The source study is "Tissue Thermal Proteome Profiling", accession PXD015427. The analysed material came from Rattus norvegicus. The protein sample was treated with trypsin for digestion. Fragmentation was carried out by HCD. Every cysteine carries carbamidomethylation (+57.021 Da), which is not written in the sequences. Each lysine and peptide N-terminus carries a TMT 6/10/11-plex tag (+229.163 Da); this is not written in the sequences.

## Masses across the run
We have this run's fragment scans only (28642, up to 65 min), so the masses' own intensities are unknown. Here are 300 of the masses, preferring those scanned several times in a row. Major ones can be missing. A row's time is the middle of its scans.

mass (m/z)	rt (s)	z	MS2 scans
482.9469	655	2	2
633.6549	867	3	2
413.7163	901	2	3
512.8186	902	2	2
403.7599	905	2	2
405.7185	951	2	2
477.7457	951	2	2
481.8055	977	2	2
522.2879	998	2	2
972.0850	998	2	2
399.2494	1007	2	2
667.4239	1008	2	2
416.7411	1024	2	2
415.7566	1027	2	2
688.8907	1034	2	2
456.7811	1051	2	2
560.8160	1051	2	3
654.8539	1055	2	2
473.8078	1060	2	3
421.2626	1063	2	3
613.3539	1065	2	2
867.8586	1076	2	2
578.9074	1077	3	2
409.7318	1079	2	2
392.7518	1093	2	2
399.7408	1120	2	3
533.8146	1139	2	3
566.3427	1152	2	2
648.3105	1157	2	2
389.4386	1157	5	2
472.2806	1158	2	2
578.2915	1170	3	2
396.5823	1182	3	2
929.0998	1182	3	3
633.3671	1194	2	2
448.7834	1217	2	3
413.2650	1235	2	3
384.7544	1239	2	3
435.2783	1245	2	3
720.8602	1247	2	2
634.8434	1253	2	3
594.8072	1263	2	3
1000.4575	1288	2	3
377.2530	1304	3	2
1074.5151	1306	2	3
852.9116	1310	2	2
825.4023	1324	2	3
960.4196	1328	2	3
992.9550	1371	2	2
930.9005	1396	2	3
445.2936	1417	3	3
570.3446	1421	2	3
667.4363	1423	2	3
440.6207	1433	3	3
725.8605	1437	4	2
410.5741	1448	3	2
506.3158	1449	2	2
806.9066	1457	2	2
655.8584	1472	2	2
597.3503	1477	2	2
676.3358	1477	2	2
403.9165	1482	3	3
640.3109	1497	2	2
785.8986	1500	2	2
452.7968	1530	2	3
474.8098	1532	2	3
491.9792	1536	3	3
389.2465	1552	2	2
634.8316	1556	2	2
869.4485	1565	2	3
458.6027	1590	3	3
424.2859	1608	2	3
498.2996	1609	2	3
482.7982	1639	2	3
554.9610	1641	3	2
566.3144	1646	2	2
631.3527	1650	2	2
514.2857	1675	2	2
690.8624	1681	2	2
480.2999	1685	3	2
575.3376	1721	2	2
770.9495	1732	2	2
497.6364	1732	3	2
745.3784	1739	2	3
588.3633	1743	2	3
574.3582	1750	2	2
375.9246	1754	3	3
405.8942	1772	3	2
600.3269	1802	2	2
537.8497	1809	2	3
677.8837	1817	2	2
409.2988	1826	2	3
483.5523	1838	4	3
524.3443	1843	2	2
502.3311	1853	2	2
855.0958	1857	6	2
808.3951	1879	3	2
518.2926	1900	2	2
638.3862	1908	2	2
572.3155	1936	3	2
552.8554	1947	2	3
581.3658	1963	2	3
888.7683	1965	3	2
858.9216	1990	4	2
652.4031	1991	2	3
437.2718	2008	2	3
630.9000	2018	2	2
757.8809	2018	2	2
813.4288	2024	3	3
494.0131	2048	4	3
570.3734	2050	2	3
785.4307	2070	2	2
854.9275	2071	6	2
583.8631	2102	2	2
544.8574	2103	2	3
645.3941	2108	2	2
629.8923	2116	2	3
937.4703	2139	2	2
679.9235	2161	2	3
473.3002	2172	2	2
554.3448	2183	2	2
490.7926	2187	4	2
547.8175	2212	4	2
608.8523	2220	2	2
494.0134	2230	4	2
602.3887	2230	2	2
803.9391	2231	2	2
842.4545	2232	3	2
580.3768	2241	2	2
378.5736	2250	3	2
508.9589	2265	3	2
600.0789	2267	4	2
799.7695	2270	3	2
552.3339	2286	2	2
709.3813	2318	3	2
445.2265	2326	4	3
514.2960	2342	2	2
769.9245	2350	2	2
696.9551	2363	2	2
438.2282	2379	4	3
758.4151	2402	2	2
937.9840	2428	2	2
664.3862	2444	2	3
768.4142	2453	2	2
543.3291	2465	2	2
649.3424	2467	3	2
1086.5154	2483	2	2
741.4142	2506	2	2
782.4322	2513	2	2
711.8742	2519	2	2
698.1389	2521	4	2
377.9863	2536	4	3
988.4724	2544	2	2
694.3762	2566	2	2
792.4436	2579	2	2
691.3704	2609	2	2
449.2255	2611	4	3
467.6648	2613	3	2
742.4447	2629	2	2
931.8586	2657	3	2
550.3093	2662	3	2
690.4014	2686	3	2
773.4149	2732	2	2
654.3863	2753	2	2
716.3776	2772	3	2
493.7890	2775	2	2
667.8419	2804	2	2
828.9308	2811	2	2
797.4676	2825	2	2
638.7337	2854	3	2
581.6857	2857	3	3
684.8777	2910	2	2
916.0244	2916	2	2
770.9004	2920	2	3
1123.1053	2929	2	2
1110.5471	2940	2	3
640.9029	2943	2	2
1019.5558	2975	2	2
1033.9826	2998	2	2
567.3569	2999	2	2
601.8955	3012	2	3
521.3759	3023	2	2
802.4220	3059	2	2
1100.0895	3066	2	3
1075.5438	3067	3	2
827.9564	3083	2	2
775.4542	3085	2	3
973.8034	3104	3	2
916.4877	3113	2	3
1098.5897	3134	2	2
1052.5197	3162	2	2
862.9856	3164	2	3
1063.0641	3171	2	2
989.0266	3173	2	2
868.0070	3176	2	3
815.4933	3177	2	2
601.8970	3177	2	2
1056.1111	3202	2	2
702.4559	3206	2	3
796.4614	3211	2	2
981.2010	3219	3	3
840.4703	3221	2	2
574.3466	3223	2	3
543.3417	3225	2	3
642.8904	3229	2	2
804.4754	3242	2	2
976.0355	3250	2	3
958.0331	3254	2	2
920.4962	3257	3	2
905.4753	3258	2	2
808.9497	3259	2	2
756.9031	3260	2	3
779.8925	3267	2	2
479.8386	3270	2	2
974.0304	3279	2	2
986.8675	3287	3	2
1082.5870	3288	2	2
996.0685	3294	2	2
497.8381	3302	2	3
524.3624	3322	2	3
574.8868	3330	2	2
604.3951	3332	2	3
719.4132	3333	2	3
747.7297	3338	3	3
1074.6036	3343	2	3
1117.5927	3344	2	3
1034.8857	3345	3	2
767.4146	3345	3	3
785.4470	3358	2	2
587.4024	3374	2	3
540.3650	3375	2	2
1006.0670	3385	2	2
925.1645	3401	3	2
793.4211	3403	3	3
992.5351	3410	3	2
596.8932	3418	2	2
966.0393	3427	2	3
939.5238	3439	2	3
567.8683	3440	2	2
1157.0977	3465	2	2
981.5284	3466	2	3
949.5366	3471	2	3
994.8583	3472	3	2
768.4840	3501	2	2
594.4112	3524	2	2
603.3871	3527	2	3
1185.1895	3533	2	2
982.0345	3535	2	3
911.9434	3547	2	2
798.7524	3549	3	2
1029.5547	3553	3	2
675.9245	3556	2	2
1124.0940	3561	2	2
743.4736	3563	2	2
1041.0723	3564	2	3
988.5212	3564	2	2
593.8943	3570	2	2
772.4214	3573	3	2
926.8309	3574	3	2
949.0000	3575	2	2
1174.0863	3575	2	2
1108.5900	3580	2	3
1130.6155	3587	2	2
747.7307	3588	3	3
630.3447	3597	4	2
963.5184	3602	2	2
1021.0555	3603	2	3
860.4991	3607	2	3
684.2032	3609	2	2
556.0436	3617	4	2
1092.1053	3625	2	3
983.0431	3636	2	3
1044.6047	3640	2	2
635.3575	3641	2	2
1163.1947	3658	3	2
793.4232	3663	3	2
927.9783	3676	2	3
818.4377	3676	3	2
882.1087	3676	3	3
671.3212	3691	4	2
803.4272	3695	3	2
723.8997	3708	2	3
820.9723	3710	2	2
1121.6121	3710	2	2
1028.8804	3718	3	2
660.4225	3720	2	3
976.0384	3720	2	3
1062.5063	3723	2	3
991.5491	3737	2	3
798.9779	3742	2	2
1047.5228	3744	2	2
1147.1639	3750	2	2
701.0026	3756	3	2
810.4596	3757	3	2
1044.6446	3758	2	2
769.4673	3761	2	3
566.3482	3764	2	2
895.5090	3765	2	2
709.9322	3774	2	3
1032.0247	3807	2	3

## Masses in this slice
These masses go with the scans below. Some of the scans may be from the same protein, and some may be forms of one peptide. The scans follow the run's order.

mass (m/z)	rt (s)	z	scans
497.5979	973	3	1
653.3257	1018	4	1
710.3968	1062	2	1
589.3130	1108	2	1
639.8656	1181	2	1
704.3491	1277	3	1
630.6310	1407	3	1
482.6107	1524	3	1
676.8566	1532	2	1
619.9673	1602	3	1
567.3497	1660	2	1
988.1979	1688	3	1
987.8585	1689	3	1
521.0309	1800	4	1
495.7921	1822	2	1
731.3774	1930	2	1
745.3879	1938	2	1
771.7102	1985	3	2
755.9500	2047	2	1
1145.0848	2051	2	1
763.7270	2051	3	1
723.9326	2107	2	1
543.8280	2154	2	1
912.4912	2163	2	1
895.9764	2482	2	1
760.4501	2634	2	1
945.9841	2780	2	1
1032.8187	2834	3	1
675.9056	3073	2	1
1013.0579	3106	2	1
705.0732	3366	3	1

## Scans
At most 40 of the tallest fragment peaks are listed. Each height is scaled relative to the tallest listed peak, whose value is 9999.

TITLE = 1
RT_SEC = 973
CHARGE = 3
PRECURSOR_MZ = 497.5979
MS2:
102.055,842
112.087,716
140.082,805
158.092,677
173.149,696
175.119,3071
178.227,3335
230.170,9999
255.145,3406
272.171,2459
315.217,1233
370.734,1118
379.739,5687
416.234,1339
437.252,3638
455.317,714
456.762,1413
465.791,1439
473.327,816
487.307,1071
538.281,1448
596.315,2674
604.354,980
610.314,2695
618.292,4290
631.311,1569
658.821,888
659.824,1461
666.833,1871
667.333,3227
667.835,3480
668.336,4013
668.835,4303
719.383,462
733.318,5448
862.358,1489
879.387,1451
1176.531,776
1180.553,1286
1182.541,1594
Peak labels: 102.055 [imm. E] | 112.087 [imm. R-NH3] | 158.092 [y1-NH3] | 175.119 [y1] | 230.170 [intact tag] | 255.145 [y2-NH3] | 272.171 [y2] | 315.217 [y3^2+] | 370.734 [y4-H2O^2+] | 379.739 [y4^2+] | 416.234 [b2] | 437.252 [y5^2+] | 455.317 [int. KP] | 487.307 [int. EK] | 538.281 [y7^2+] | 610.314 [b7^2+] | 618.292 [b4] | 733.318 [b5] | 862.358 [b6]
First choice: GESDDEKPR [99%]
Source protein: Apoptotic chromatin condensation inducer in the nucleus (Acin1, E9PST5)

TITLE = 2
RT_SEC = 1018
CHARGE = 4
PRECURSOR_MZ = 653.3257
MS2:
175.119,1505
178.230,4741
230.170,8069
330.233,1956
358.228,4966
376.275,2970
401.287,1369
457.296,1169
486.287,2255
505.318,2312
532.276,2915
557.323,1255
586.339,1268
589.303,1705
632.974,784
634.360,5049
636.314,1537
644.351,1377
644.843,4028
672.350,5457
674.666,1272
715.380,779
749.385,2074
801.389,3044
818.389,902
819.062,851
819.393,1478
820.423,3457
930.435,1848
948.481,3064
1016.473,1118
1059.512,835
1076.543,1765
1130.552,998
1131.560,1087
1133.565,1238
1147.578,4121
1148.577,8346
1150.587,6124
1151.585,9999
Peak labels: 175.119 [y1] | 230.170 [intact tag] | 330.233 [a2] | 358.228 [b2] | 457.296 [b3] | 532.276 [y15^3+] | 586.339 [b4] | 589.303 [y6] | 674.666 [b17^3+] | 715.380 [b5] | 801.389 [y8] | 1016.473 [b8]
First choice: AGVEEGEDGQRRPQAPDAQAGSR [90%]
Source protein: L antigen family member 3 (Ctag2l1, A0A0G2K6Q0)
Probable co-eluting peptide: QQADEEK, charge 2, m/z 653.36; its peaks: 376.275 [y1] | 486.287 [b2] | 505.318 [y2] | 557.323 [b3] | 634.360 [y3] | 672.350 [b4] | 749.385 [y4] | 820.423 [y5] | 930.435 [b6] | 948.481 [y6]

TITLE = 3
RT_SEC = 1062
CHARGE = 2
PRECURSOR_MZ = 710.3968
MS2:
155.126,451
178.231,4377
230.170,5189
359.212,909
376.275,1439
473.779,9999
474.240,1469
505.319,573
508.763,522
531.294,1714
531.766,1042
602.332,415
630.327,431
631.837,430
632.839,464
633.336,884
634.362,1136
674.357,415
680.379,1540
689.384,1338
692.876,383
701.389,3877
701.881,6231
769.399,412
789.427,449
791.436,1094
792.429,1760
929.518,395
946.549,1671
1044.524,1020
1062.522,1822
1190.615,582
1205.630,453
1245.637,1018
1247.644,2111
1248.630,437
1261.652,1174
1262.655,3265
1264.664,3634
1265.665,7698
Peak labels: 230.170 [intact tag] | 359.212 [b1] | 376.275 [y1] | 473.779 [y6^2+] | 474.240 [b2] | 505.319 [y2] | 531.294 [y7^2+] | 602.332 [a4] | 630.327 [b4] | 634.362 [y3] | 701.389 [precursor-H2O^2+] | 701.881 [precursor-NH3^2+] | 769.399 [b5-NH3] | 929.518 [y6-NH3] | 946.549 [y6] | 1044.524 [b7]
First choice: EDGVREEK [90%]
Source protein: Zinc finger CCCH domain-containing protein 18 (Zc3h18, Q6TQE1)

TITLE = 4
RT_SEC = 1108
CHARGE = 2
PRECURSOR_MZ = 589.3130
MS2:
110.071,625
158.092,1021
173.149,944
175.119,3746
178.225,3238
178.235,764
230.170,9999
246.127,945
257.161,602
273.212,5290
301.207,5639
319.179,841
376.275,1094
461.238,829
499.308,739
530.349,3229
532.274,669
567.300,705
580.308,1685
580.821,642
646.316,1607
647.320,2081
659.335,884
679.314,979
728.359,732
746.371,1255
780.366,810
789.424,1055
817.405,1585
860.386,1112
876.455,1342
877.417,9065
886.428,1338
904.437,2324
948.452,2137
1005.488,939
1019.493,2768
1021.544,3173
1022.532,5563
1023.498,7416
Peak labels: 158.092 [y1-NH3] | 175.119 [y1] | 230.170 [intact tag] | 257.161 [y2-NH3] | 273.212 [a1] | 301.207 [b1] | 499.308 [b3] | 580.308 [precursor-H2O^2+] | 659.335 [b4] | 679.314 [y6] | 728.359 [b5-H2O] | 746.371 [b5] | 780.366 [y7] | 817.405 [b6] | 860.386 [y8-NH3] | 877.417 [y8] | 886.428 [b7-H2O] | 904.437 [b7]
First choice: APTCSASVR [99%]
Source protein: Apoptotic chromatin condensation inducer in the nucleus (Acin1, E9PST5)

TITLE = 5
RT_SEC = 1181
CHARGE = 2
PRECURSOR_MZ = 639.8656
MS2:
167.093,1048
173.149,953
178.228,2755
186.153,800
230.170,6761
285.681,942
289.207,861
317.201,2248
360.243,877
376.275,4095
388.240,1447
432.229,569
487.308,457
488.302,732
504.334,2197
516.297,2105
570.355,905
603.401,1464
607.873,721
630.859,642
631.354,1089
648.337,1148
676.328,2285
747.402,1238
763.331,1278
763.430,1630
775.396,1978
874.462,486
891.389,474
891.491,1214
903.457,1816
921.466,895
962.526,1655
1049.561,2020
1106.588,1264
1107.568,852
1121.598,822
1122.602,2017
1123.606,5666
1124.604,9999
Peak labels: 230.170 [intact tag] | 289.207 [a1] | 317.201 [b1] | 360.243 [a2] | 376.275 [y1] | 388.240 [b2] | 487.308 [y2-NH3] | 488.302 [a3] | 504.334 [y2] | 516.297 [b3] | 603.401 [y3] | 630.859 [precursor-H2O^2+] | 631.354 [precursor-NH3^2+] | 648.337 [a4] | 676.328 [b4] | 747.402 [a5] | 763.430 [y4] | 775.396 [b5] | 874.462 [y5-NH3] | 891.491 [y5] | 903.457 [b6] | 962.526 [y6]
First choice: SAQCVQK [99%]
Source protein: Complement component C7 (C7, A0ABK0M8W6)

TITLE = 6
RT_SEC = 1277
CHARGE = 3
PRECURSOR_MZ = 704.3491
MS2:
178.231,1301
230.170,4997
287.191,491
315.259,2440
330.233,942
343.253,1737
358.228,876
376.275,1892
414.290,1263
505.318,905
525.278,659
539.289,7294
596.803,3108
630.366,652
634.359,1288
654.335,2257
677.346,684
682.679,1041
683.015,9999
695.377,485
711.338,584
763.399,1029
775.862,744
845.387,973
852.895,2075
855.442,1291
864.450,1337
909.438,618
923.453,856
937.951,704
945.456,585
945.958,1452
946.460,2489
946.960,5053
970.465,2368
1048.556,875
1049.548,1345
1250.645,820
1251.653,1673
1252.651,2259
Peak labels: 230.170 [intact tag] | 315.259 [a1] | 343.253 [b1] | 376.275 [y1] | 414.290 [b2] | 505.318 [y2] | 539.289 [y7^2+] | 596.803 [y8^2+] | 634.359 [y3] | 683.015 [precursor-CH4SO^3+] | 711.338 [y10^2+] | 763.399 [y4] | 775.862 [y11^2+] | 855.442 [b6-CH4SO] | 864.450 [y5] | 970.465 [b7-CH4SO]
First choice: IAM(+15.99)ENDDGRTEEEK [99%]
Source protein: Ataxin 2-like (Atxn2l, A0A0G2JYE0)

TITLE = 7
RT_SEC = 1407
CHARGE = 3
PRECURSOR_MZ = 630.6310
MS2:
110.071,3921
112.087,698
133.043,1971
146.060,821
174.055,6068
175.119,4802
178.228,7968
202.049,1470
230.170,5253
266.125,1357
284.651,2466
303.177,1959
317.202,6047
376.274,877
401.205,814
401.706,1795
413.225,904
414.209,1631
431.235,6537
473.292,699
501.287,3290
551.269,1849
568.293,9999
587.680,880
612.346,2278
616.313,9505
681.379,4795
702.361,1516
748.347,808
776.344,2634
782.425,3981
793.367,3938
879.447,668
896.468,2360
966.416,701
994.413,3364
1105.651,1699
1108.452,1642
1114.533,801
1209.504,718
Peak labels: 110.071 [imm. H] | 112.087 [imm. R-NH3] | 133.043 [imm. C(cam)] | 175.119 [y1] | 230.170 [intact tag] | 266.125 [int. HQ] | 284.651 [y4^2+] | 303.177 [y2] | 317.202 [b1] | 413.225 [y3-H2O] | 414.209 [y3-NH3] | 431.235 [y3] | 473.292 [a3] | 501.287 [b3] | 551.269 [y4-NH3] | 568.293 [y4] | 616.313 [b4] | 681.379 [y5] | 748.347 [a5] | 776.344 [b5] | 782.425 [y6] | 879.447 [y7-NH3] | 896.468 [y7] | 966.416 [a6] | 994.413 [b6] | 1108.452 [b7] | 1114.533 [y8] | 1209.504 [b8]
First choice: SPSDCW(+31.99)NTLHQQR [90%]
Source protein: Trypsin X5, isoform CRA_a (Prss59, A6IEZ6)

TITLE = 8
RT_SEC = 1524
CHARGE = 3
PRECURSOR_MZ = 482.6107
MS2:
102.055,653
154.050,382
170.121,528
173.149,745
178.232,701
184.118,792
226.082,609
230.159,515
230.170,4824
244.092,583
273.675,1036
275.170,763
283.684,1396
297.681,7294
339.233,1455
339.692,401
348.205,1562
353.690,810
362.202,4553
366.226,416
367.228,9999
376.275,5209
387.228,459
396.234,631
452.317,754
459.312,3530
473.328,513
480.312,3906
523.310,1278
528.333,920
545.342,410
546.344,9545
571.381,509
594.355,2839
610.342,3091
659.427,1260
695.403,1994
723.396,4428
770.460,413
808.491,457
Peak labels: 102.055 [imm. E] | 184.118 [b1^2+] | 226.082 [int. NE-H2O] | 230.170 [intact tag] | 244.092 [int. NE] | 297.681 [b3^2+] | 339.233 [a1] | 353.690 [b4-NH3^2+] | 362.202 [b4^2+] | 367.228 [b1] | 376.275 [y1] | 452.317 [a2] | 459.312 [y2-CH4SO] | 480.312 [b2] | 523.310 [y2] | 546.344 [y3-CH4SO] | 594.355 [b3] | 610.342 [y3] | 659.427 [y4-CH4SO] | 695.403 [a4] | 723.396 [b4]
First choice: HINELSM(+15.99)K [99%]
Source protein: TBC1 domain family, member 15 (Tbc1d15, F7EZ89)

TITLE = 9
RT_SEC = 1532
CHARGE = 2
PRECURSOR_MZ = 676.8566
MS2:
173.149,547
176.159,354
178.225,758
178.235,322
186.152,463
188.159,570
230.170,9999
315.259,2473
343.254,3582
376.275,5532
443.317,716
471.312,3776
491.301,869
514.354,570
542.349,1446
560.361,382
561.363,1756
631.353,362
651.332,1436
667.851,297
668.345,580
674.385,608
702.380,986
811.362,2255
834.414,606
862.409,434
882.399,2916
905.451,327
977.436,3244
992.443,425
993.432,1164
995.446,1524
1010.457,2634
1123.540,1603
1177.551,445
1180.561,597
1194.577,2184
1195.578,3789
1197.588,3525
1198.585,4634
Peak labels: 230.170 [intact tag] | 315.259 [a1] | 343.254 [b1] | 376.275 [y1] | 443.317 [a2] | 471.312 [b2] | 491.301 [y2] | 514.354 [a3] | 542.349 [b3] | 651.332 [y3] | 667.851 [precursor-H2O^2+] | 668.345 [precursor-NH3^2+] | 674.385 [a4] | 702.380 [b4] | 811.362 [y4] | 834.414 [a5] | 862.409 [b5] | 882.399 [y5] | 977.436 [b6] | 992.443 [y6-H2O] | 993.432 [y6-NH3] | 1010.457 [y6]
First choice: LQACCDK [90%]

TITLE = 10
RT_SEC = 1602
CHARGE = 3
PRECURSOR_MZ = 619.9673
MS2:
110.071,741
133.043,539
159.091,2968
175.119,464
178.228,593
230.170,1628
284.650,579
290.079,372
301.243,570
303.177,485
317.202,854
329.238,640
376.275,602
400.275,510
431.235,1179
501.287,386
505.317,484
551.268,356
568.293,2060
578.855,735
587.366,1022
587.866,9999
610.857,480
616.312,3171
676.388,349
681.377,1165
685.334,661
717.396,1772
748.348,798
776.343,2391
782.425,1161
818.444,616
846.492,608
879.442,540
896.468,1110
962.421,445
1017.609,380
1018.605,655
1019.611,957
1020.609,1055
Compared with scan 7, this peptide measures about 31.99 Da lighter. Shared peaks include that scan's y1, y2, y3, y4, y4^2+, y5, y6 and y7. Moved by the same mass: that scan's b6 to 962.421.
Peak labels: 110.071 [imm. H] | 133.043 [imm. C(cam)] | 159.091 [imm. W] | 175.119 [y1] | 230.170 [intact tag] | 284.650 [y4^2+] | 303.177 [y2] | 317.202 [b1] | 431.235 [y3] | 501.287 [b3] | 551.268 [y4-NH3] | 568.293 [y4] | 616.312 [b4] | 681.377 [y5] | 748.348 [a5] | 776.343 [b5] | 782.425 [y6] | 879.442 [y7-NH3] | 896.468 [y7] | 962.421 [b6]
First choice: SPSDCWNTLHQQR [99%]
Source protein: Trypsin X5, isoform CRA_a (Prss59, A6IEZ6)

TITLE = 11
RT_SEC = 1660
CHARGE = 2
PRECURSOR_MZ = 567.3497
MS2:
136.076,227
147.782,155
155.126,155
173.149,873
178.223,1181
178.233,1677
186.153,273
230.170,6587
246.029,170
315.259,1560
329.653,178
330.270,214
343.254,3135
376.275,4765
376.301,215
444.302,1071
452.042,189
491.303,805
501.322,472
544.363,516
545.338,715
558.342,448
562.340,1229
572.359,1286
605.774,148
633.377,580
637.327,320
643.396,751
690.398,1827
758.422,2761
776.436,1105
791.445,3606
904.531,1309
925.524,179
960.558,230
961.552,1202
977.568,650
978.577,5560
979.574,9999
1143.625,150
Peak labels: 230.170 [intact tag] | 315.259 [a1] | 343.254 [b1] | 376.275 [y1] | 444.302 [b2] | 491.303 [y2] | 501.322 [b3] | 544.363 [a4] | 558.342 [precursor-H2O^2+] | 562.340 [y3] | 572.359 [b4] | 633.377 [y4] | 643.396 [b5] | 690.398 [y5] | 758.422 [b6] | 791.445 [y6]
First choice: LTGAADK [99%]
Source protein: Gamma-butyrobetaine dioxygenase (Bbox1, Q9QZU7)

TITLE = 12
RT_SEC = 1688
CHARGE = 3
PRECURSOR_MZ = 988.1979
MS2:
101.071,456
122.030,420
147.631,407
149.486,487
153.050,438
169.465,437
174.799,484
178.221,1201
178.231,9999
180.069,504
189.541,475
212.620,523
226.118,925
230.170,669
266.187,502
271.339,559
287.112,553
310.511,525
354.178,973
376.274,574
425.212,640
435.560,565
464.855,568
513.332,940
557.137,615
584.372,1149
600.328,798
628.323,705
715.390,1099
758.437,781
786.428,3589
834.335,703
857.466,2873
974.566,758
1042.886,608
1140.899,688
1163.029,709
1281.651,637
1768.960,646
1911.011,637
Peak labels: 101.071 [imm. Q] | 226.118 [int. APG] | 230.170 [intact tag] | 354.178 [int. PQQ] | 376.274 [y1] | 425.212 [int. APQQ] | 513.332 [y2] | 584.372 [y3] | 715.390 [b5] | 758.437 [a6] | 786.428 [b6] | 857.466 [b7] | 974.566 [y7]
First choice: ASQQAAAPQQAAPGQPQQGSFVAHK picked at isotope +1 [90%]
Source protein: Zinc finger CCCH domain-containing protein 18 (Zc3h18, Q6TQE1)

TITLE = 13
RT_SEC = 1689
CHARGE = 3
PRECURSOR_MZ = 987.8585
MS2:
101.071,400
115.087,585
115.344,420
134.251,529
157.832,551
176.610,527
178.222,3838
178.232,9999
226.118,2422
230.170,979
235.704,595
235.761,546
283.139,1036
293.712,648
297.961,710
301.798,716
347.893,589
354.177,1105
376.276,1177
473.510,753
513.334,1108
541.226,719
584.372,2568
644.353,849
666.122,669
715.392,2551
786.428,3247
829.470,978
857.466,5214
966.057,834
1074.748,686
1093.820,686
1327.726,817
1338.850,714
Peak labels: 101.071 [imm. Q] | 226.118 [int. APG] | 230.170 [intact tag] | 283.139 [int. PGQ] | 354.177 [int. PQQ] | 376.276 [y1] | 513.334 [y2] | 584.372 [y3] | 644.353 [b4] | 715.392 [b5] | 786.428 [b6] | 829.470 [a7] | 857.466 [b7] | 1327.726 [y10]
First choice: ASQQAAAPQQAAPGQPQQGSFVAHK [90%]
Source protein: Zinc finger CCCH domain-containing protein 18 (Zc3h18, Q6TQE1)

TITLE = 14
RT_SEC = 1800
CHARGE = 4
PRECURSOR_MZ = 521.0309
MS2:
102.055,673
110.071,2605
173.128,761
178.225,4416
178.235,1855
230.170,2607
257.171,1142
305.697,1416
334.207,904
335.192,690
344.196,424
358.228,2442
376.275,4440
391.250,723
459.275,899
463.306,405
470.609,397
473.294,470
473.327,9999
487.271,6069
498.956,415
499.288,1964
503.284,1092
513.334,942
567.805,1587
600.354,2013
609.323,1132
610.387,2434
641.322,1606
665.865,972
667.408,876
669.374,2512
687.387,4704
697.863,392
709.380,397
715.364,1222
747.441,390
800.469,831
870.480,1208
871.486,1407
Peak labels: 102.055 [imm. E] | 110.071 [imm. H] | 230.170 [intact tag] | 305.697 [y3^2+] | 358.228 [b1] | 376.275 [y1] | 459.275 [a2] | 473.327 [y2] | 487.271 [b2] | 567.805 [y7^2+] | 600.354 [b3] | 609.323 [y8-CH4SO^2+] | 610.387 [y3] | 641.322 [y8^2+] | 665.865 [y9-CH4SO^2+] | 669.374 [b4-H2O] | 687.387 [b4] | 697.863 [y9^2+] | 747.441 [y4] | 800.469 [b5]
First choice: QEISIM(+15.99)NCLHHPK [99%]
Source protein: Myosin light chain kinase, smooth muscle (Mylk, D3ZFU9)

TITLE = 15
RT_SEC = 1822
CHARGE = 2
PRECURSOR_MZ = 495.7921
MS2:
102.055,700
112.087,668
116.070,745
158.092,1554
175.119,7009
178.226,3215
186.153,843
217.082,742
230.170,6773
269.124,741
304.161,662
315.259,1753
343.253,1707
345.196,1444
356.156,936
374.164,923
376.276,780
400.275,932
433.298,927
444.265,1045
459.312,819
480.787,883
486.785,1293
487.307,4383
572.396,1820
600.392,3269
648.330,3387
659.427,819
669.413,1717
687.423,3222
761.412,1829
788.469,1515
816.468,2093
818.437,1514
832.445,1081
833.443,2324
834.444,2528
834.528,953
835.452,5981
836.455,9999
Peak labels: 102.055 [imm. E] | 112.087 [imm. R-NH3] | 158.092 [y1-NH3] | 175.119 [y1] | 217.082 [int. SE] | 230.170 [intact tag] | 304.161 [y2] | 315.259 [a1] | 343.253 [b1] | 374.164 [y3-NH3] | 400.275 [b2] | 459.312 [a3] | 486.785 [precursor-H2O^2+] | 487.307 [b3] | 572.396 [a4] | 600.392 [b4] | 648.330 [y6] | 659.427 [a5] | 669.413 [b5-H2O] | 687.423 [b5] | 788.469 [a6] | 816.468 [b6]
First choice: LGSLSER [90%]; IGSLSER [5%]
Source protein: Perilipin (Plin3, A0A8I6A147)

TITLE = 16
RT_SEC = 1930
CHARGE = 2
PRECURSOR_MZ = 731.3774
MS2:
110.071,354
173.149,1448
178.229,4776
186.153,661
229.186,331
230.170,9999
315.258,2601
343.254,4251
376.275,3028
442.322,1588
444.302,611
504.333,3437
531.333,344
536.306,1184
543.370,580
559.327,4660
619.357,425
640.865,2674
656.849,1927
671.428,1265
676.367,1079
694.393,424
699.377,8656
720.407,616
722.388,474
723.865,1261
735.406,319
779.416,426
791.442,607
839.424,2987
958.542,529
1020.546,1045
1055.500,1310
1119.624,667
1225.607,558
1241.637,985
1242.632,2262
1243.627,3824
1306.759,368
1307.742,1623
Peak labels: 230.170 [intact tag] | 315.258 [a1] | 343.254 [b1] | 376.275 [y1] | 444.302 [b2] | 531.333 [a3] | 536.306 [y2] | 559.327 [b3] | 676.367 [y4-CH4SO] | 694.393 [a4] | 699.377 [precursor-CH4SO^2+] | 722.388 [b4] | 779.416 [b5] | 839.424 [y5-CH4SO] | 1055.500 [y7-CH4SO]
First choice: LTDYGM(+15.99)CK [99%]
Source protein: Protein kinase C iota type (Prkci, F1M7Y5) (or a close relative)

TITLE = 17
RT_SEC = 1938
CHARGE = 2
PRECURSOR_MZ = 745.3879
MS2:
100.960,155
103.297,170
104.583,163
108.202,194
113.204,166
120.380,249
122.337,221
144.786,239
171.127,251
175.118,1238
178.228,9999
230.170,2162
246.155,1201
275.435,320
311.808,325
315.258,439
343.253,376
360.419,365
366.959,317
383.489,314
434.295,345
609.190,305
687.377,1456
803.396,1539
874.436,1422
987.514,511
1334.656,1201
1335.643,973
Peak labels: 175.118 [y1] | 230.170 [intact tag] | 246.155 [y2] | 315.258 [a1] | 343.253 [b1] | 687.377 [y6] | 803.396 [b5] | 874.436 [b6] | 987.514 [b7]
First choice: LEESDALQEAR [90%]
Source protein: Mitochondrial import inner membrane translocase subunit TIM44 (Timm44, O35094)

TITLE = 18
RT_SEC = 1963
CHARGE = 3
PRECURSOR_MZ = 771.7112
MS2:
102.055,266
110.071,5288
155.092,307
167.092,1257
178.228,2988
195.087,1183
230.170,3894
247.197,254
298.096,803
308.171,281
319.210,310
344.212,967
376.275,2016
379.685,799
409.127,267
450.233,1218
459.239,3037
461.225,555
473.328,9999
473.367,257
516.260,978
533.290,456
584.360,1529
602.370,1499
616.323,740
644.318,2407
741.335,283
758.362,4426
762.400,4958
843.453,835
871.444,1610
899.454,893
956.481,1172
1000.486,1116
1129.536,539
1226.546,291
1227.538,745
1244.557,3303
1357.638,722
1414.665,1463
Peak labels: 102.055 [imm. E] | 110.071 [imm. H] | 167.092 [int. GH-CO] | 195.087 [int. GH] | 230.170 [intact tag] | 298.096 [int. HC] | 308.171 [int. LGH] | 344.212 [b1] | 376.275 [y1] | 450.233 [y5^2+] | 459.239 [b2] | 473.328 [y2] | 516.260 [b3] | 584.360 [y3-H2O] | 602.370 [y3] | 616.323 [a4] | 644.318 [b4] | 741.335 [b5-NH3] | 758.362 [b5] | 762.400 [y4] | 843.453 [a6] | 871.444 [b6] | 899.454 [y5] | 956.481 [y6] | 1000.486 [b7] | 1129.536 [b8] | 1226.546 [b9-H2O] | 1227.538 [b9-NH3] | 1244.557 [b9] | 1357.638 [b10] | 1414.665 [b11]
First choice: NN(+0.98)GQNLEEDLGHCEPK [98%]
Source protein: GrpE protein homolog 1, mitochondrial (Grpel1, P97576)

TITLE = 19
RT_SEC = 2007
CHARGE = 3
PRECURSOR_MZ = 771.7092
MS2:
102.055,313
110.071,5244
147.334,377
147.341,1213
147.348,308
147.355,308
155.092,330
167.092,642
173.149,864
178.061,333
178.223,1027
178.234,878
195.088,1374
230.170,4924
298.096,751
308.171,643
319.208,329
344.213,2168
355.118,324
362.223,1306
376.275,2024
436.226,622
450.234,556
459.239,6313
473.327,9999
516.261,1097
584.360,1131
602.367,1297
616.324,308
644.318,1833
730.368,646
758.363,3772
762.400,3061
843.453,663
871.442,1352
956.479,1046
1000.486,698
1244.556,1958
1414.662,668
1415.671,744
The same precursor as scan 18. Recurring here: scan 18's b9, b11, y1, y2, y3, y4, y5^2+ and y6.
Peak labels: 102.055 [imm. E] | 110.071 [imm. H] | 167.092 [int. GH-CO] | 195.088 [int. GH] | 230.170 [intact tag] | 298.096 [int. HC] | 308.171 [int. LGH] | 344.213 [b1] | 355.118 [int. GHC] | 376.275 [y1] | 450.234 [y5^2+] | 459.239 [b2] | 473.327 [y2] | 516.261 [b3] | 584.360 [y3-H2O] | 602.367 [y3] | 616.324 [a4] | 644.318 [b4] | 730.368 [a5] | 758.363 [b5] | 762.400 [y4] | 843.453 [a6] | 871.442 [b6] | 956.479 [y6] | 1000.486 [b7] | 1244.556 [b9] | 1414.662 [b11] | 1415.671 [b11 M+1]
First choice: NN(+0.98)GQNLEEDLGHCEPK [99%]
Source protein: GrpE protein homolog 1, mitochondrial (Grpel1, P97576)

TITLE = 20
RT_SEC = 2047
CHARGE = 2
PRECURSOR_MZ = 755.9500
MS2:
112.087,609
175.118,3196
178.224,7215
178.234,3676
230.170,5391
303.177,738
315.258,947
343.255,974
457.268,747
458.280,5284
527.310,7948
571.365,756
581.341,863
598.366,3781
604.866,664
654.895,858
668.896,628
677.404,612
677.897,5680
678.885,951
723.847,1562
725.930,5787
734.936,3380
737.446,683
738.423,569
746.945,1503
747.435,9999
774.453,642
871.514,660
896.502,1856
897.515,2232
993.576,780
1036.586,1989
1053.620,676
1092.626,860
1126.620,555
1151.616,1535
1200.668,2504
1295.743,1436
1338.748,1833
Peak labels: 112.087 [imm. R-NH3] | 175.118 [y1] | 230.170 [intact tag] | 303.177 [y2] | 315.258 [a1] | 343.255 [b1] | 457.268 [b6^2+] | 458.280 [b2] | 527.310 [y9^2+] | 571.365 [b3] | 581.341 [y5-NH3] | 598.366 [y5] | 604.866 [b9^2+] | 668.896 [b10^2+] | 737.446 [y6-NH3] | 746.945 [precursor-H2O^2+] | 747.435 [precursor-NH3^2+] | 896.502 [b6-NH3] | 1036.586 [y9-NH3] | 1053.620 [y9] | 1092.626 [b8-NH3] | 1151.616 [y10-NH3]
First choice: IDLGERPVVQR [99%]
Source protein: TBC1 domain family, member 15 (Tbc1d15, F7EZ89)

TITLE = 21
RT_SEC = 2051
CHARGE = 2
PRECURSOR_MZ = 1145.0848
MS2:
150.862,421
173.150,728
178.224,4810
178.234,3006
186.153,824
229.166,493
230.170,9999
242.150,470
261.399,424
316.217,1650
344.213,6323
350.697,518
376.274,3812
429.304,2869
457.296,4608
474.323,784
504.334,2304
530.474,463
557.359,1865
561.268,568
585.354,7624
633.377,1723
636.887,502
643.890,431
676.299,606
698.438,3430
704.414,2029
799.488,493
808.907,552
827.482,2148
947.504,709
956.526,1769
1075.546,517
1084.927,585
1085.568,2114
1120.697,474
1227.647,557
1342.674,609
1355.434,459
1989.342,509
Peak labels: 230.170 [intact tag] | 242.150 [int. LQ] | 316.217 [a1] | 344.213 [b1] | 376.274 [y1] | 429.304 [a2] | 457.296 [b2] | 504.334 [y2] | 557.359 [a3] | 585.354 [b3] | 633.377 [y3] | 698.438 [b4] | 704.414 [y4] | 799.488 [a5] | 827.482 [b5] | 947.504 [y6] | 956.526 [b6] | 1075.546 [y7] | 1085.568 [b7] | 1342.674 [b9]
First choice: NLQLEEEEQNEAEQK [99%]
Source protein: Negative regulator of ubiquitin-like proteins 1 (Nub1, A0ABK0LZ87)

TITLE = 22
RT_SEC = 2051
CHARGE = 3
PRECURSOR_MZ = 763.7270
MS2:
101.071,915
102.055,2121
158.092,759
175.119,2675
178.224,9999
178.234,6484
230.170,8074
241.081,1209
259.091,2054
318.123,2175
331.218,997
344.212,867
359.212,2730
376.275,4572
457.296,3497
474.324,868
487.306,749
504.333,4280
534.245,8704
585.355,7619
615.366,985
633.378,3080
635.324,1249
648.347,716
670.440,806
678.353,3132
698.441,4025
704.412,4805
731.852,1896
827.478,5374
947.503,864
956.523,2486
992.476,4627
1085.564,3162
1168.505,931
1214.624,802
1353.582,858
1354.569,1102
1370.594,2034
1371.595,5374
Same neutral mass as scan 21, in a different charge state and at about the same time. Recurring here: that scan's b5, b6, b7, y1, y2, y3, y4 and y6.
Peak labels: 101.071 [imm. Q] | 102.055 [imm. E] | 230.170 [intact tag] | 241.081 [int. EE-H2O] | 259.091 [int. EE] | 344.212 [b1] | 376.275 [y1] | 457.296 [b2] | 487.306 [y2-NH3] | 504.333 [y2] | 585.355 [b3] | 615.366 [y3-H2O] | 633.378 [y3] | 670.440 [a4] | 698.441 [b4] | 704.412 [y4] | 731.852 [y10^2+] | 827.478 [b5] | 947.503 [y6] | 956.523 [b6] | 1085.564 [b7]
First choice: NLQLEEEEQNEAEQK [99%]
Source protein: Negative regulator of ubiquitin-like proteins 1 (Nub1, A0ABK0LZ87)

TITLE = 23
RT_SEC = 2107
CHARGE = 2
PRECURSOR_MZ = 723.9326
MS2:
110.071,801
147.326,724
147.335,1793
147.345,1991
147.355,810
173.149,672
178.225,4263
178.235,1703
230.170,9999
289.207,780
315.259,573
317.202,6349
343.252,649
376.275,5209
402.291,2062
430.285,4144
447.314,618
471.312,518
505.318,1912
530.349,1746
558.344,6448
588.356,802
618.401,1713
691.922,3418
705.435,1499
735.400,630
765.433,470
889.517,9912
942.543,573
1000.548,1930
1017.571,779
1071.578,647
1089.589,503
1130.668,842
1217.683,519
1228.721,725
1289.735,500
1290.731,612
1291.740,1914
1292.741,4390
Peak labels: 230.170 [intact tag] | 289.207 [a1] | 317.202 [b1] | 376.275 [y1] | 402.291 [a2] | 430.285 [b2] | 505.318 [y2] | 530.349 [a3] | 558.344 [b3] | 618.401 [y3] | 705.435 [y4] | 889.517 [y6] | 942.543 [b7] | 1000.548 [y7-NH3] | 1017.571 [y7] | 1071.578 [b8] | 1130.668 [y8]
First choice: SIQPSSLEK [99%]
Source protein: Similar to human chromosome X open reading frame 66 (Cxhxorf66, D3ZLZ3)

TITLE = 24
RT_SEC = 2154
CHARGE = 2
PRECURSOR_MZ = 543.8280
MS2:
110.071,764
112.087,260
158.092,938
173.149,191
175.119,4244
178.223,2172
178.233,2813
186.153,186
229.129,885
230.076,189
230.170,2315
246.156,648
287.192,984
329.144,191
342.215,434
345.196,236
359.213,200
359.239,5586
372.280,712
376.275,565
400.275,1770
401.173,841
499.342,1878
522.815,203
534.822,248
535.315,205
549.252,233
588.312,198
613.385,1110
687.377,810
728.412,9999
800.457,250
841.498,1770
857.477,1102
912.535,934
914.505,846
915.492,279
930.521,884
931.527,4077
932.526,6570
Peak labels: 112.087 [imm. R-NH3] | 158.092 [y1-NH3] | 175.119 [y1] | 229.129 [y2-NH3] | 230.076 [int. ND] | 230.170 [intact tag] | 246.156 [y2] | 287.192 [b1] | 329.144 [int. VND] | 342.215 [y3-NH3] | 359.239 [y3] | 372.280 [a2] | 400.275 [b2] | 499.342 [b3] | 534.822 [precursor-H2O^2+] | 535.315 [precursor-NH3^2+] | 588.312 [y5] | 613.385 [b4] | 687.377 [y6] | 728.412 [b5] | 800.457 [y7] | 841.498 [b6] | 912.535 [b7]
First choice: GLVNDLAR [99%]
Source protein: E3 ubiquitin-protein ligase HUWE1 (Huwe1, P51593)

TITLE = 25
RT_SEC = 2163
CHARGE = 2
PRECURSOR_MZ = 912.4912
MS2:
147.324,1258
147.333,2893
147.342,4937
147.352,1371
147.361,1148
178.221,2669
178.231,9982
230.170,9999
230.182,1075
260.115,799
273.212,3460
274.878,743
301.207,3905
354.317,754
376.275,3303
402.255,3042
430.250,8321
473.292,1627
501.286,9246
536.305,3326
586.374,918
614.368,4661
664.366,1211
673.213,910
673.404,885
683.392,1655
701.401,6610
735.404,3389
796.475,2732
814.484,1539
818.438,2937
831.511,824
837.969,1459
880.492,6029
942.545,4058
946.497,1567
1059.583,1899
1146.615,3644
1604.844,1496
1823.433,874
Peak labels: 230.170 [intact tag] | 273.212 [a1] | 301.207 [b1] | 376.275 [y1] | 402.255 [a2] | 430.250 [b2] | 473.292 [a3] | 501.286 [b3] | 536.305 [y2] | 586.374 [a4] | 614.368 [b4] | 664.366 [y3] | 673.404 [a5] | 683.392 [b5-H2O] | 701.401 [b5] | 735.404 [y4] | 796.475 [b6-H2O] | 814.484 [b6] | 818.438 [y5-CH4SO] | 880.492 [precursor-CH4SO^2+] | 942.545 [b7] | 946.497 [y6-CH4SO] | 1059.583 [y7-CH4SO] | 1146.615 [y8-CH4SO]
First choice: AEAISLQM(+15.99)AQCK [99%]
Source protein: TBC1 domain family, member 15 (Tbc1d15, F7EZ89)

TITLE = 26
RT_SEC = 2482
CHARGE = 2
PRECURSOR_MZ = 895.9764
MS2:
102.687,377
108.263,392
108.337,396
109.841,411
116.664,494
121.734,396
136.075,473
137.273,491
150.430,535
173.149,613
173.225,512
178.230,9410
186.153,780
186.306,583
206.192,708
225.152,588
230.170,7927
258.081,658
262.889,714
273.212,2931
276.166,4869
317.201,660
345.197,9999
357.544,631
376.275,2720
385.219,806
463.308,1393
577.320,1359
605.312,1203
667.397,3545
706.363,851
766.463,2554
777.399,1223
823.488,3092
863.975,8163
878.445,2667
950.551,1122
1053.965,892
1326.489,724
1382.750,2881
Peak labels: 136.075 [imm. Y] | 230.170 [intact tag] | 317.201 [a1] | 345.197 [b1] | 376.275 [y1] | 463.308 [y2] | 577.320 [a3] | 605.312 [b3] | 667.397 [y4] | 706.363 [b4] | 766.463 [y5] | 777.399 [b5] | 863.975 [precursor-CH4SO^2+] | 878.445 [b6] | 950.551 [y7-CH4SO] | 1382.750 [y11-CH4SO]
First choice: DPYTATM(+15.99)VGFSK [99%]
Source protein: TBC1 domain family, member 15 (Tbc1d15, F7EZ89)

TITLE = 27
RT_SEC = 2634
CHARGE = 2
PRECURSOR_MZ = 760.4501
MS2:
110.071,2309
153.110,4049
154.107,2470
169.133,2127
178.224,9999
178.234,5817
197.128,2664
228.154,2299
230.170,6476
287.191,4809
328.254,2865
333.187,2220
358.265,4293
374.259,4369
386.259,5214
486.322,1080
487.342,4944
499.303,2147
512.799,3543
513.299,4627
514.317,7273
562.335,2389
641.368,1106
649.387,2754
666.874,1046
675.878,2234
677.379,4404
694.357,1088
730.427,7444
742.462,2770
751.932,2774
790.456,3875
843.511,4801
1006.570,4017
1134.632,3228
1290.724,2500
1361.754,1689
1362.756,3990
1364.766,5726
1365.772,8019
Peak labels: 230.170 [intact tag] | 287.191 [b1] | 358.265 [a2] | 386.259 [b2] | 486.322 [a3] | 514.317 [b3] | 649.387 [a4] | 677.379 [b4] | 742.462 [y6] | 751.932 [precursor-NH3^2+] | 843.511 [y7] | 1006.570 [y8] | 1134.632 [y9]
First choice: GVQYTRLAVQR [98%]
Source protein: E3 ubiquitin-protein ligase HUWE1 (Huwe1, P51593)

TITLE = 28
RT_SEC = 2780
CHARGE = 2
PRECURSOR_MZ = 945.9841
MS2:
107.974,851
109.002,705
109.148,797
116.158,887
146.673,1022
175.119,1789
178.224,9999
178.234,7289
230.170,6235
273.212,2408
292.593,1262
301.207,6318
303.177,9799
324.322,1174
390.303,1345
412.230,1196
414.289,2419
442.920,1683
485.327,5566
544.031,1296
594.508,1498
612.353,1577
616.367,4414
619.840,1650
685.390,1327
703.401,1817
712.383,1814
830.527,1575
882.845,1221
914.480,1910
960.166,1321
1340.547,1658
Peak labels: 175.119 [y1] | 230.170 [intact tag] | 273.212 [a1] | 301.207 [b1] | 303.177 [y2] | 414.289 [b2] | 485.327 [b3] | 616.367 [b4] | 685.390 [b5-H2O] | 703.401 [b5]
First choice: AIAMSLGQDIPM(+15.99)DQR [99%]
Source protein: E3 ubiquitin-protein ligase HUWE1 (Huwe1, P51593)

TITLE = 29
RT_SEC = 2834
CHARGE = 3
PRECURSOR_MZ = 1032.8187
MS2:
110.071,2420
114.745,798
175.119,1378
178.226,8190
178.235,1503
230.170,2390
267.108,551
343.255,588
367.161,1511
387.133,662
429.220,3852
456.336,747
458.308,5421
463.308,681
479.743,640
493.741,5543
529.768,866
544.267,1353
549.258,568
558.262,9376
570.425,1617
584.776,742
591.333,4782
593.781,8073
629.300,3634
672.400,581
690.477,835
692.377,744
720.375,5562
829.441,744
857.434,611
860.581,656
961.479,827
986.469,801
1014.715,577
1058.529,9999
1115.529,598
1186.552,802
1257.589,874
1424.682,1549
Peak labels: 110.071 [imm. H] | 175.119 [y1] | 230.170 [intact tag] | 267.108 [int. EH] | 367.161 [int. PGPD] | 387.133 [int. PCE] | 429.220 [b5^2+] | 458.308 [y4] | 493.741 [b6^2+] | 529.768 [y9^2+] | 549.258 [b7-H2O^2+] | 558.262 [b7^2+] | 584.776 [b8-H2O^2+] | 591.333 [b3] | 593.781 [b8^2+] | 629.300 [b9^2+] | 672.400 [y6] | 692.377 [a4] | 720.375 [b4] | 829.441 [a5] | 857.434 [b5] | 961.479 [y8] | 986.469 [b6] | 1058.529 [y9] | 1186.552 [b8] | 1257.589 [b9] | 1424.682 [y13]
First choice: FVDEHEEAAAASGEPGPDPCEVDGLLR [99%]
Source protein: Actin-related protein 2/3 complex subunit 5-like protein (Arpc5l, A1L108)

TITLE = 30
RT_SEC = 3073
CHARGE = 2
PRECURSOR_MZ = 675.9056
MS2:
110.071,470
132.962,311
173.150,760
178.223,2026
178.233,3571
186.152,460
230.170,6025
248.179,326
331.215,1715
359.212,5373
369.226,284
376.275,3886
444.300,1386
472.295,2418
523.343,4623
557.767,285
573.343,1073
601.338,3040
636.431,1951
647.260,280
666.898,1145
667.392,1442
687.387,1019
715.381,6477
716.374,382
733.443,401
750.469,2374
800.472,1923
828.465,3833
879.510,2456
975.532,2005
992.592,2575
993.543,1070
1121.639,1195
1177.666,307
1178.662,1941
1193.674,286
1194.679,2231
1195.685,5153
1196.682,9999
Peak labels: 230.170 [intact tag] | 331.215 [a1] | 359.212 [b1] | 376.275 [y1] | 444.300 [a2] | 472.295 [b2] | 523.343 [y2] | 573.343 [a3] | 601.338 [b3] | 636.431 [y3] | 666.898 [precursor-H2O^2+] | 667.392 [precursor-NH3^2+] | 687.387 [a4] | 715.381 [b4] | 733.443 [y4-NH3] | 750.469 [y4] | 800.472 [a5] | 828.465 [b5] | 879.510 [y5] | 975.532 [b6] | 992.592 [y6]
First choice: ELENIFK [99%]
Source protein: Complement component C7 (C7, A0ABK0M8W6)

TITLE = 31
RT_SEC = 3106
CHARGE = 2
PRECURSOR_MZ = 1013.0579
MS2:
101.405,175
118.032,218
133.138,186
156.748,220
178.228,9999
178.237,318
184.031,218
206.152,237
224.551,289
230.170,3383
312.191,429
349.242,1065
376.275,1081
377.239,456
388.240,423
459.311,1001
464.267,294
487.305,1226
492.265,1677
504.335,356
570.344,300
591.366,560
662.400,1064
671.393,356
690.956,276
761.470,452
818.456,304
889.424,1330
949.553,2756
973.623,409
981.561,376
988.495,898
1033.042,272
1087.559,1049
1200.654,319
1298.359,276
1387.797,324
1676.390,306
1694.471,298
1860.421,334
Peak labels: 230.170 [intact tag] | 349.242 [a1] | 376.275 [y1] | 377.239 [b1] | 464.267 [a2] | 487.305 [y2-NH3] | 492.265 [b2] | 504.335 [y2] | 591.366 [y3] | 662.400 [y4] | 761.470 [y5] | 889.424 [b6-CH4SO] | 973.623 [y7] | 988.495 [b7-CH4SO] | 1087.559 [b8-CH4SO]
First choice: FDM(+15.99)AENVVIVASQK [99%]
Source protein: E3 ubiquitin-protein ligase HUWE1 (Huwe1, P51593)

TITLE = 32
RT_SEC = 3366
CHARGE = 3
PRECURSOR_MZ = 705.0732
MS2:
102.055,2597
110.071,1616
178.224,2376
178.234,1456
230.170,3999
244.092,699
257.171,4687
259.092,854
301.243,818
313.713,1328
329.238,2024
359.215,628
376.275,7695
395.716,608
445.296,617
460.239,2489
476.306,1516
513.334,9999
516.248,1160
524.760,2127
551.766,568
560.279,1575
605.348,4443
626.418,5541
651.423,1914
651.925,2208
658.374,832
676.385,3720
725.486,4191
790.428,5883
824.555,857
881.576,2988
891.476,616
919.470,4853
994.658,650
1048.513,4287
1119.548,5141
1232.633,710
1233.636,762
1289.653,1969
Peak labels: 102.055 [imm. E] | 110.071 [imm. H] | 230.170 [intact tag] | 244.092 [int. NE] | 257.171 [y2^2+] | 259.092 [int. EE] | 301.243 [a1] | 313.713 [y3^2+] | 329.238 [b1] | 376.275 [y1] | 476.306 [b2] | 513.334 [y2] | 605.348 [b3] | 626.418 [y3] | 658.374 [b4-H2O] | 676.385 [b4] | 725.486 [y4] | 790.428 [b5] | 824.555 [y5] | 881.576 [y6] | 891.476 [a6] | 919.470 [b6] | 994.658 [y7] | 1048.513 [b7] | 1119.548 [b8] | 1232.633 [b9] | 1233.636 [b9 M+1] | 1289.653 [b10]
First choice: VFEANEEALGVVLHK [99%]
Source protein: Mitochondrial import inner membrane translocase subunit TIM44 (Timm44, O35094)

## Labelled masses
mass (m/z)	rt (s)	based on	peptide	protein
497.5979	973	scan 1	GESDDEKPR	Acin1
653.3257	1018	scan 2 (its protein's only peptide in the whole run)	AGVEEGEDGQRRPQAPDAQAGSR	Ctag2l1 (rests on one peptide)
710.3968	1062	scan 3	EDGVREEK	Zc3h18
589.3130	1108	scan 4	APTCSASVR	Acin1
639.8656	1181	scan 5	SAQCVQK	Complement component C7 (A0ABK0M8W6)
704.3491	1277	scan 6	IAM(+15.99)ENDDGRTEEEK	Atxn2l
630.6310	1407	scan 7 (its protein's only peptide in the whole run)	SPSDCW(+31.99)NTLHQQR	Prss59 (rests on one peptide)
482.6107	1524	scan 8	HINELSM(+15.99)K	Tbc1d15
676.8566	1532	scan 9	LQACCDK	-
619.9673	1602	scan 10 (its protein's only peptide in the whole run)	SPSDCWNTLHQQR	Prss59 (rests on one peptide)
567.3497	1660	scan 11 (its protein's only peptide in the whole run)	LTGAADK	Bbox1 (rests on one peptide)
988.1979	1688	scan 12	ASQQAAAPQQAAPGQPQQGSFVAHK picked at isotope +1	Zc3h18
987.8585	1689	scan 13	ASQQAAAPQQAAPGQPQQGSFVAHK	Zc3h18
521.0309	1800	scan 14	QEISIM(+15.99)NCLHHPK	Mylk
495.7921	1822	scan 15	LGSLSER	Plin3
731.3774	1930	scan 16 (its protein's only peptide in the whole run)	LTDYGM(+15.99)CK	Prkci (or a close relative) (rests on one peptide)
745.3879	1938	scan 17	LEESDALQEAR	Timm44
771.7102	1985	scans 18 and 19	NN(+0.98)GQNLEEDLGHCEPK	Grpel1
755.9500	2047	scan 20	IDLGERPVVQR	Tbc1d15
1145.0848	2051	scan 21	NLQLEEEEQNEAEQK	Nub1
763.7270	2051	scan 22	NLQLEEEEQNEAEQK	Nub1
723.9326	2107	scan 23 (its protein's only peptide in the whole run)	SIQPSSLEK	Cxhxorf66 (rests on one peptide)
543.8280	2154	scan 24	GLVNDLAR	Huwe1
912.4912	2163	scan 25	AEAISLQM(+15.99)AQCK	Tbc1d15
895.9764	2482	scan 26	DPYTATM(+15.99)VGFSK	Tbc1d15
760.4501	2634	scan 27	GVQYTRLAVQR	Huwe1
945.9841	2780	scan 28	AIAMSLGQDIPM(+15.99)DQR	Huwe1
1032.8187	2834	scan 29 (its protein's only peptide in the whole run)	FVDEHEEAAAASGEPGPDPCEVDGLLR	Arpc5l (rests on one peptide)
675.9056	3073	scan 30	ELENIFK	Complement component C7 (A0ABK0M8W6)
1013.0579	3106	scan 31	FDM(+15.99)AENVVIVASQK	Huwe1
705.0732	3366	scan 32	VFEANEEALGVVLHK	Timm44

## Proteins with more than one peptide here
- Scans 1 and 4: 2 peptides of Apoptotic chromatin condensation inducer in the nucleus (Acin1, E9PST5). These scans cover residues 214-222 and 698-706 of its 1339 residues.
- Scans 3, 12 and 13: 2 peptides of Zinc finger CCCH domain-containing protein 18 (Zc3h18, Q6TQE1). These scans cover residues 757-764 and 785-809 of its 947 residues.
- Scans 5 and 30: 2 peptides of Complement component C7 (C7, A0ABK0M8W6). These scans cover residues 335-341 and 665-671 of its 824 residues.
- Scans 8, 20, 25 and 26: 4 peptides of TBC1 domain family, member 15 (Tbc1d15, F7EZ89). These scans cover residues 241-252, 303-313, 590-597 and 607-618 of its 688 residues.
- Scans 17 and 32: 2 peptides of Mitochondrial import inner membrane translocase subunit TIM44 (Timm44, O35094). These scans cover residues 92-102 and 224-238 of its 453 residues.
- Scans 24, 27, 28 and 31: 4 peptides of E3 ubiquitin-protein ligase HUWE1 (Huwe1, P51593). These scans cover residues 1454-1468, 2297-2304, 3216-3226 and 3762-3775 of its 4454 residues.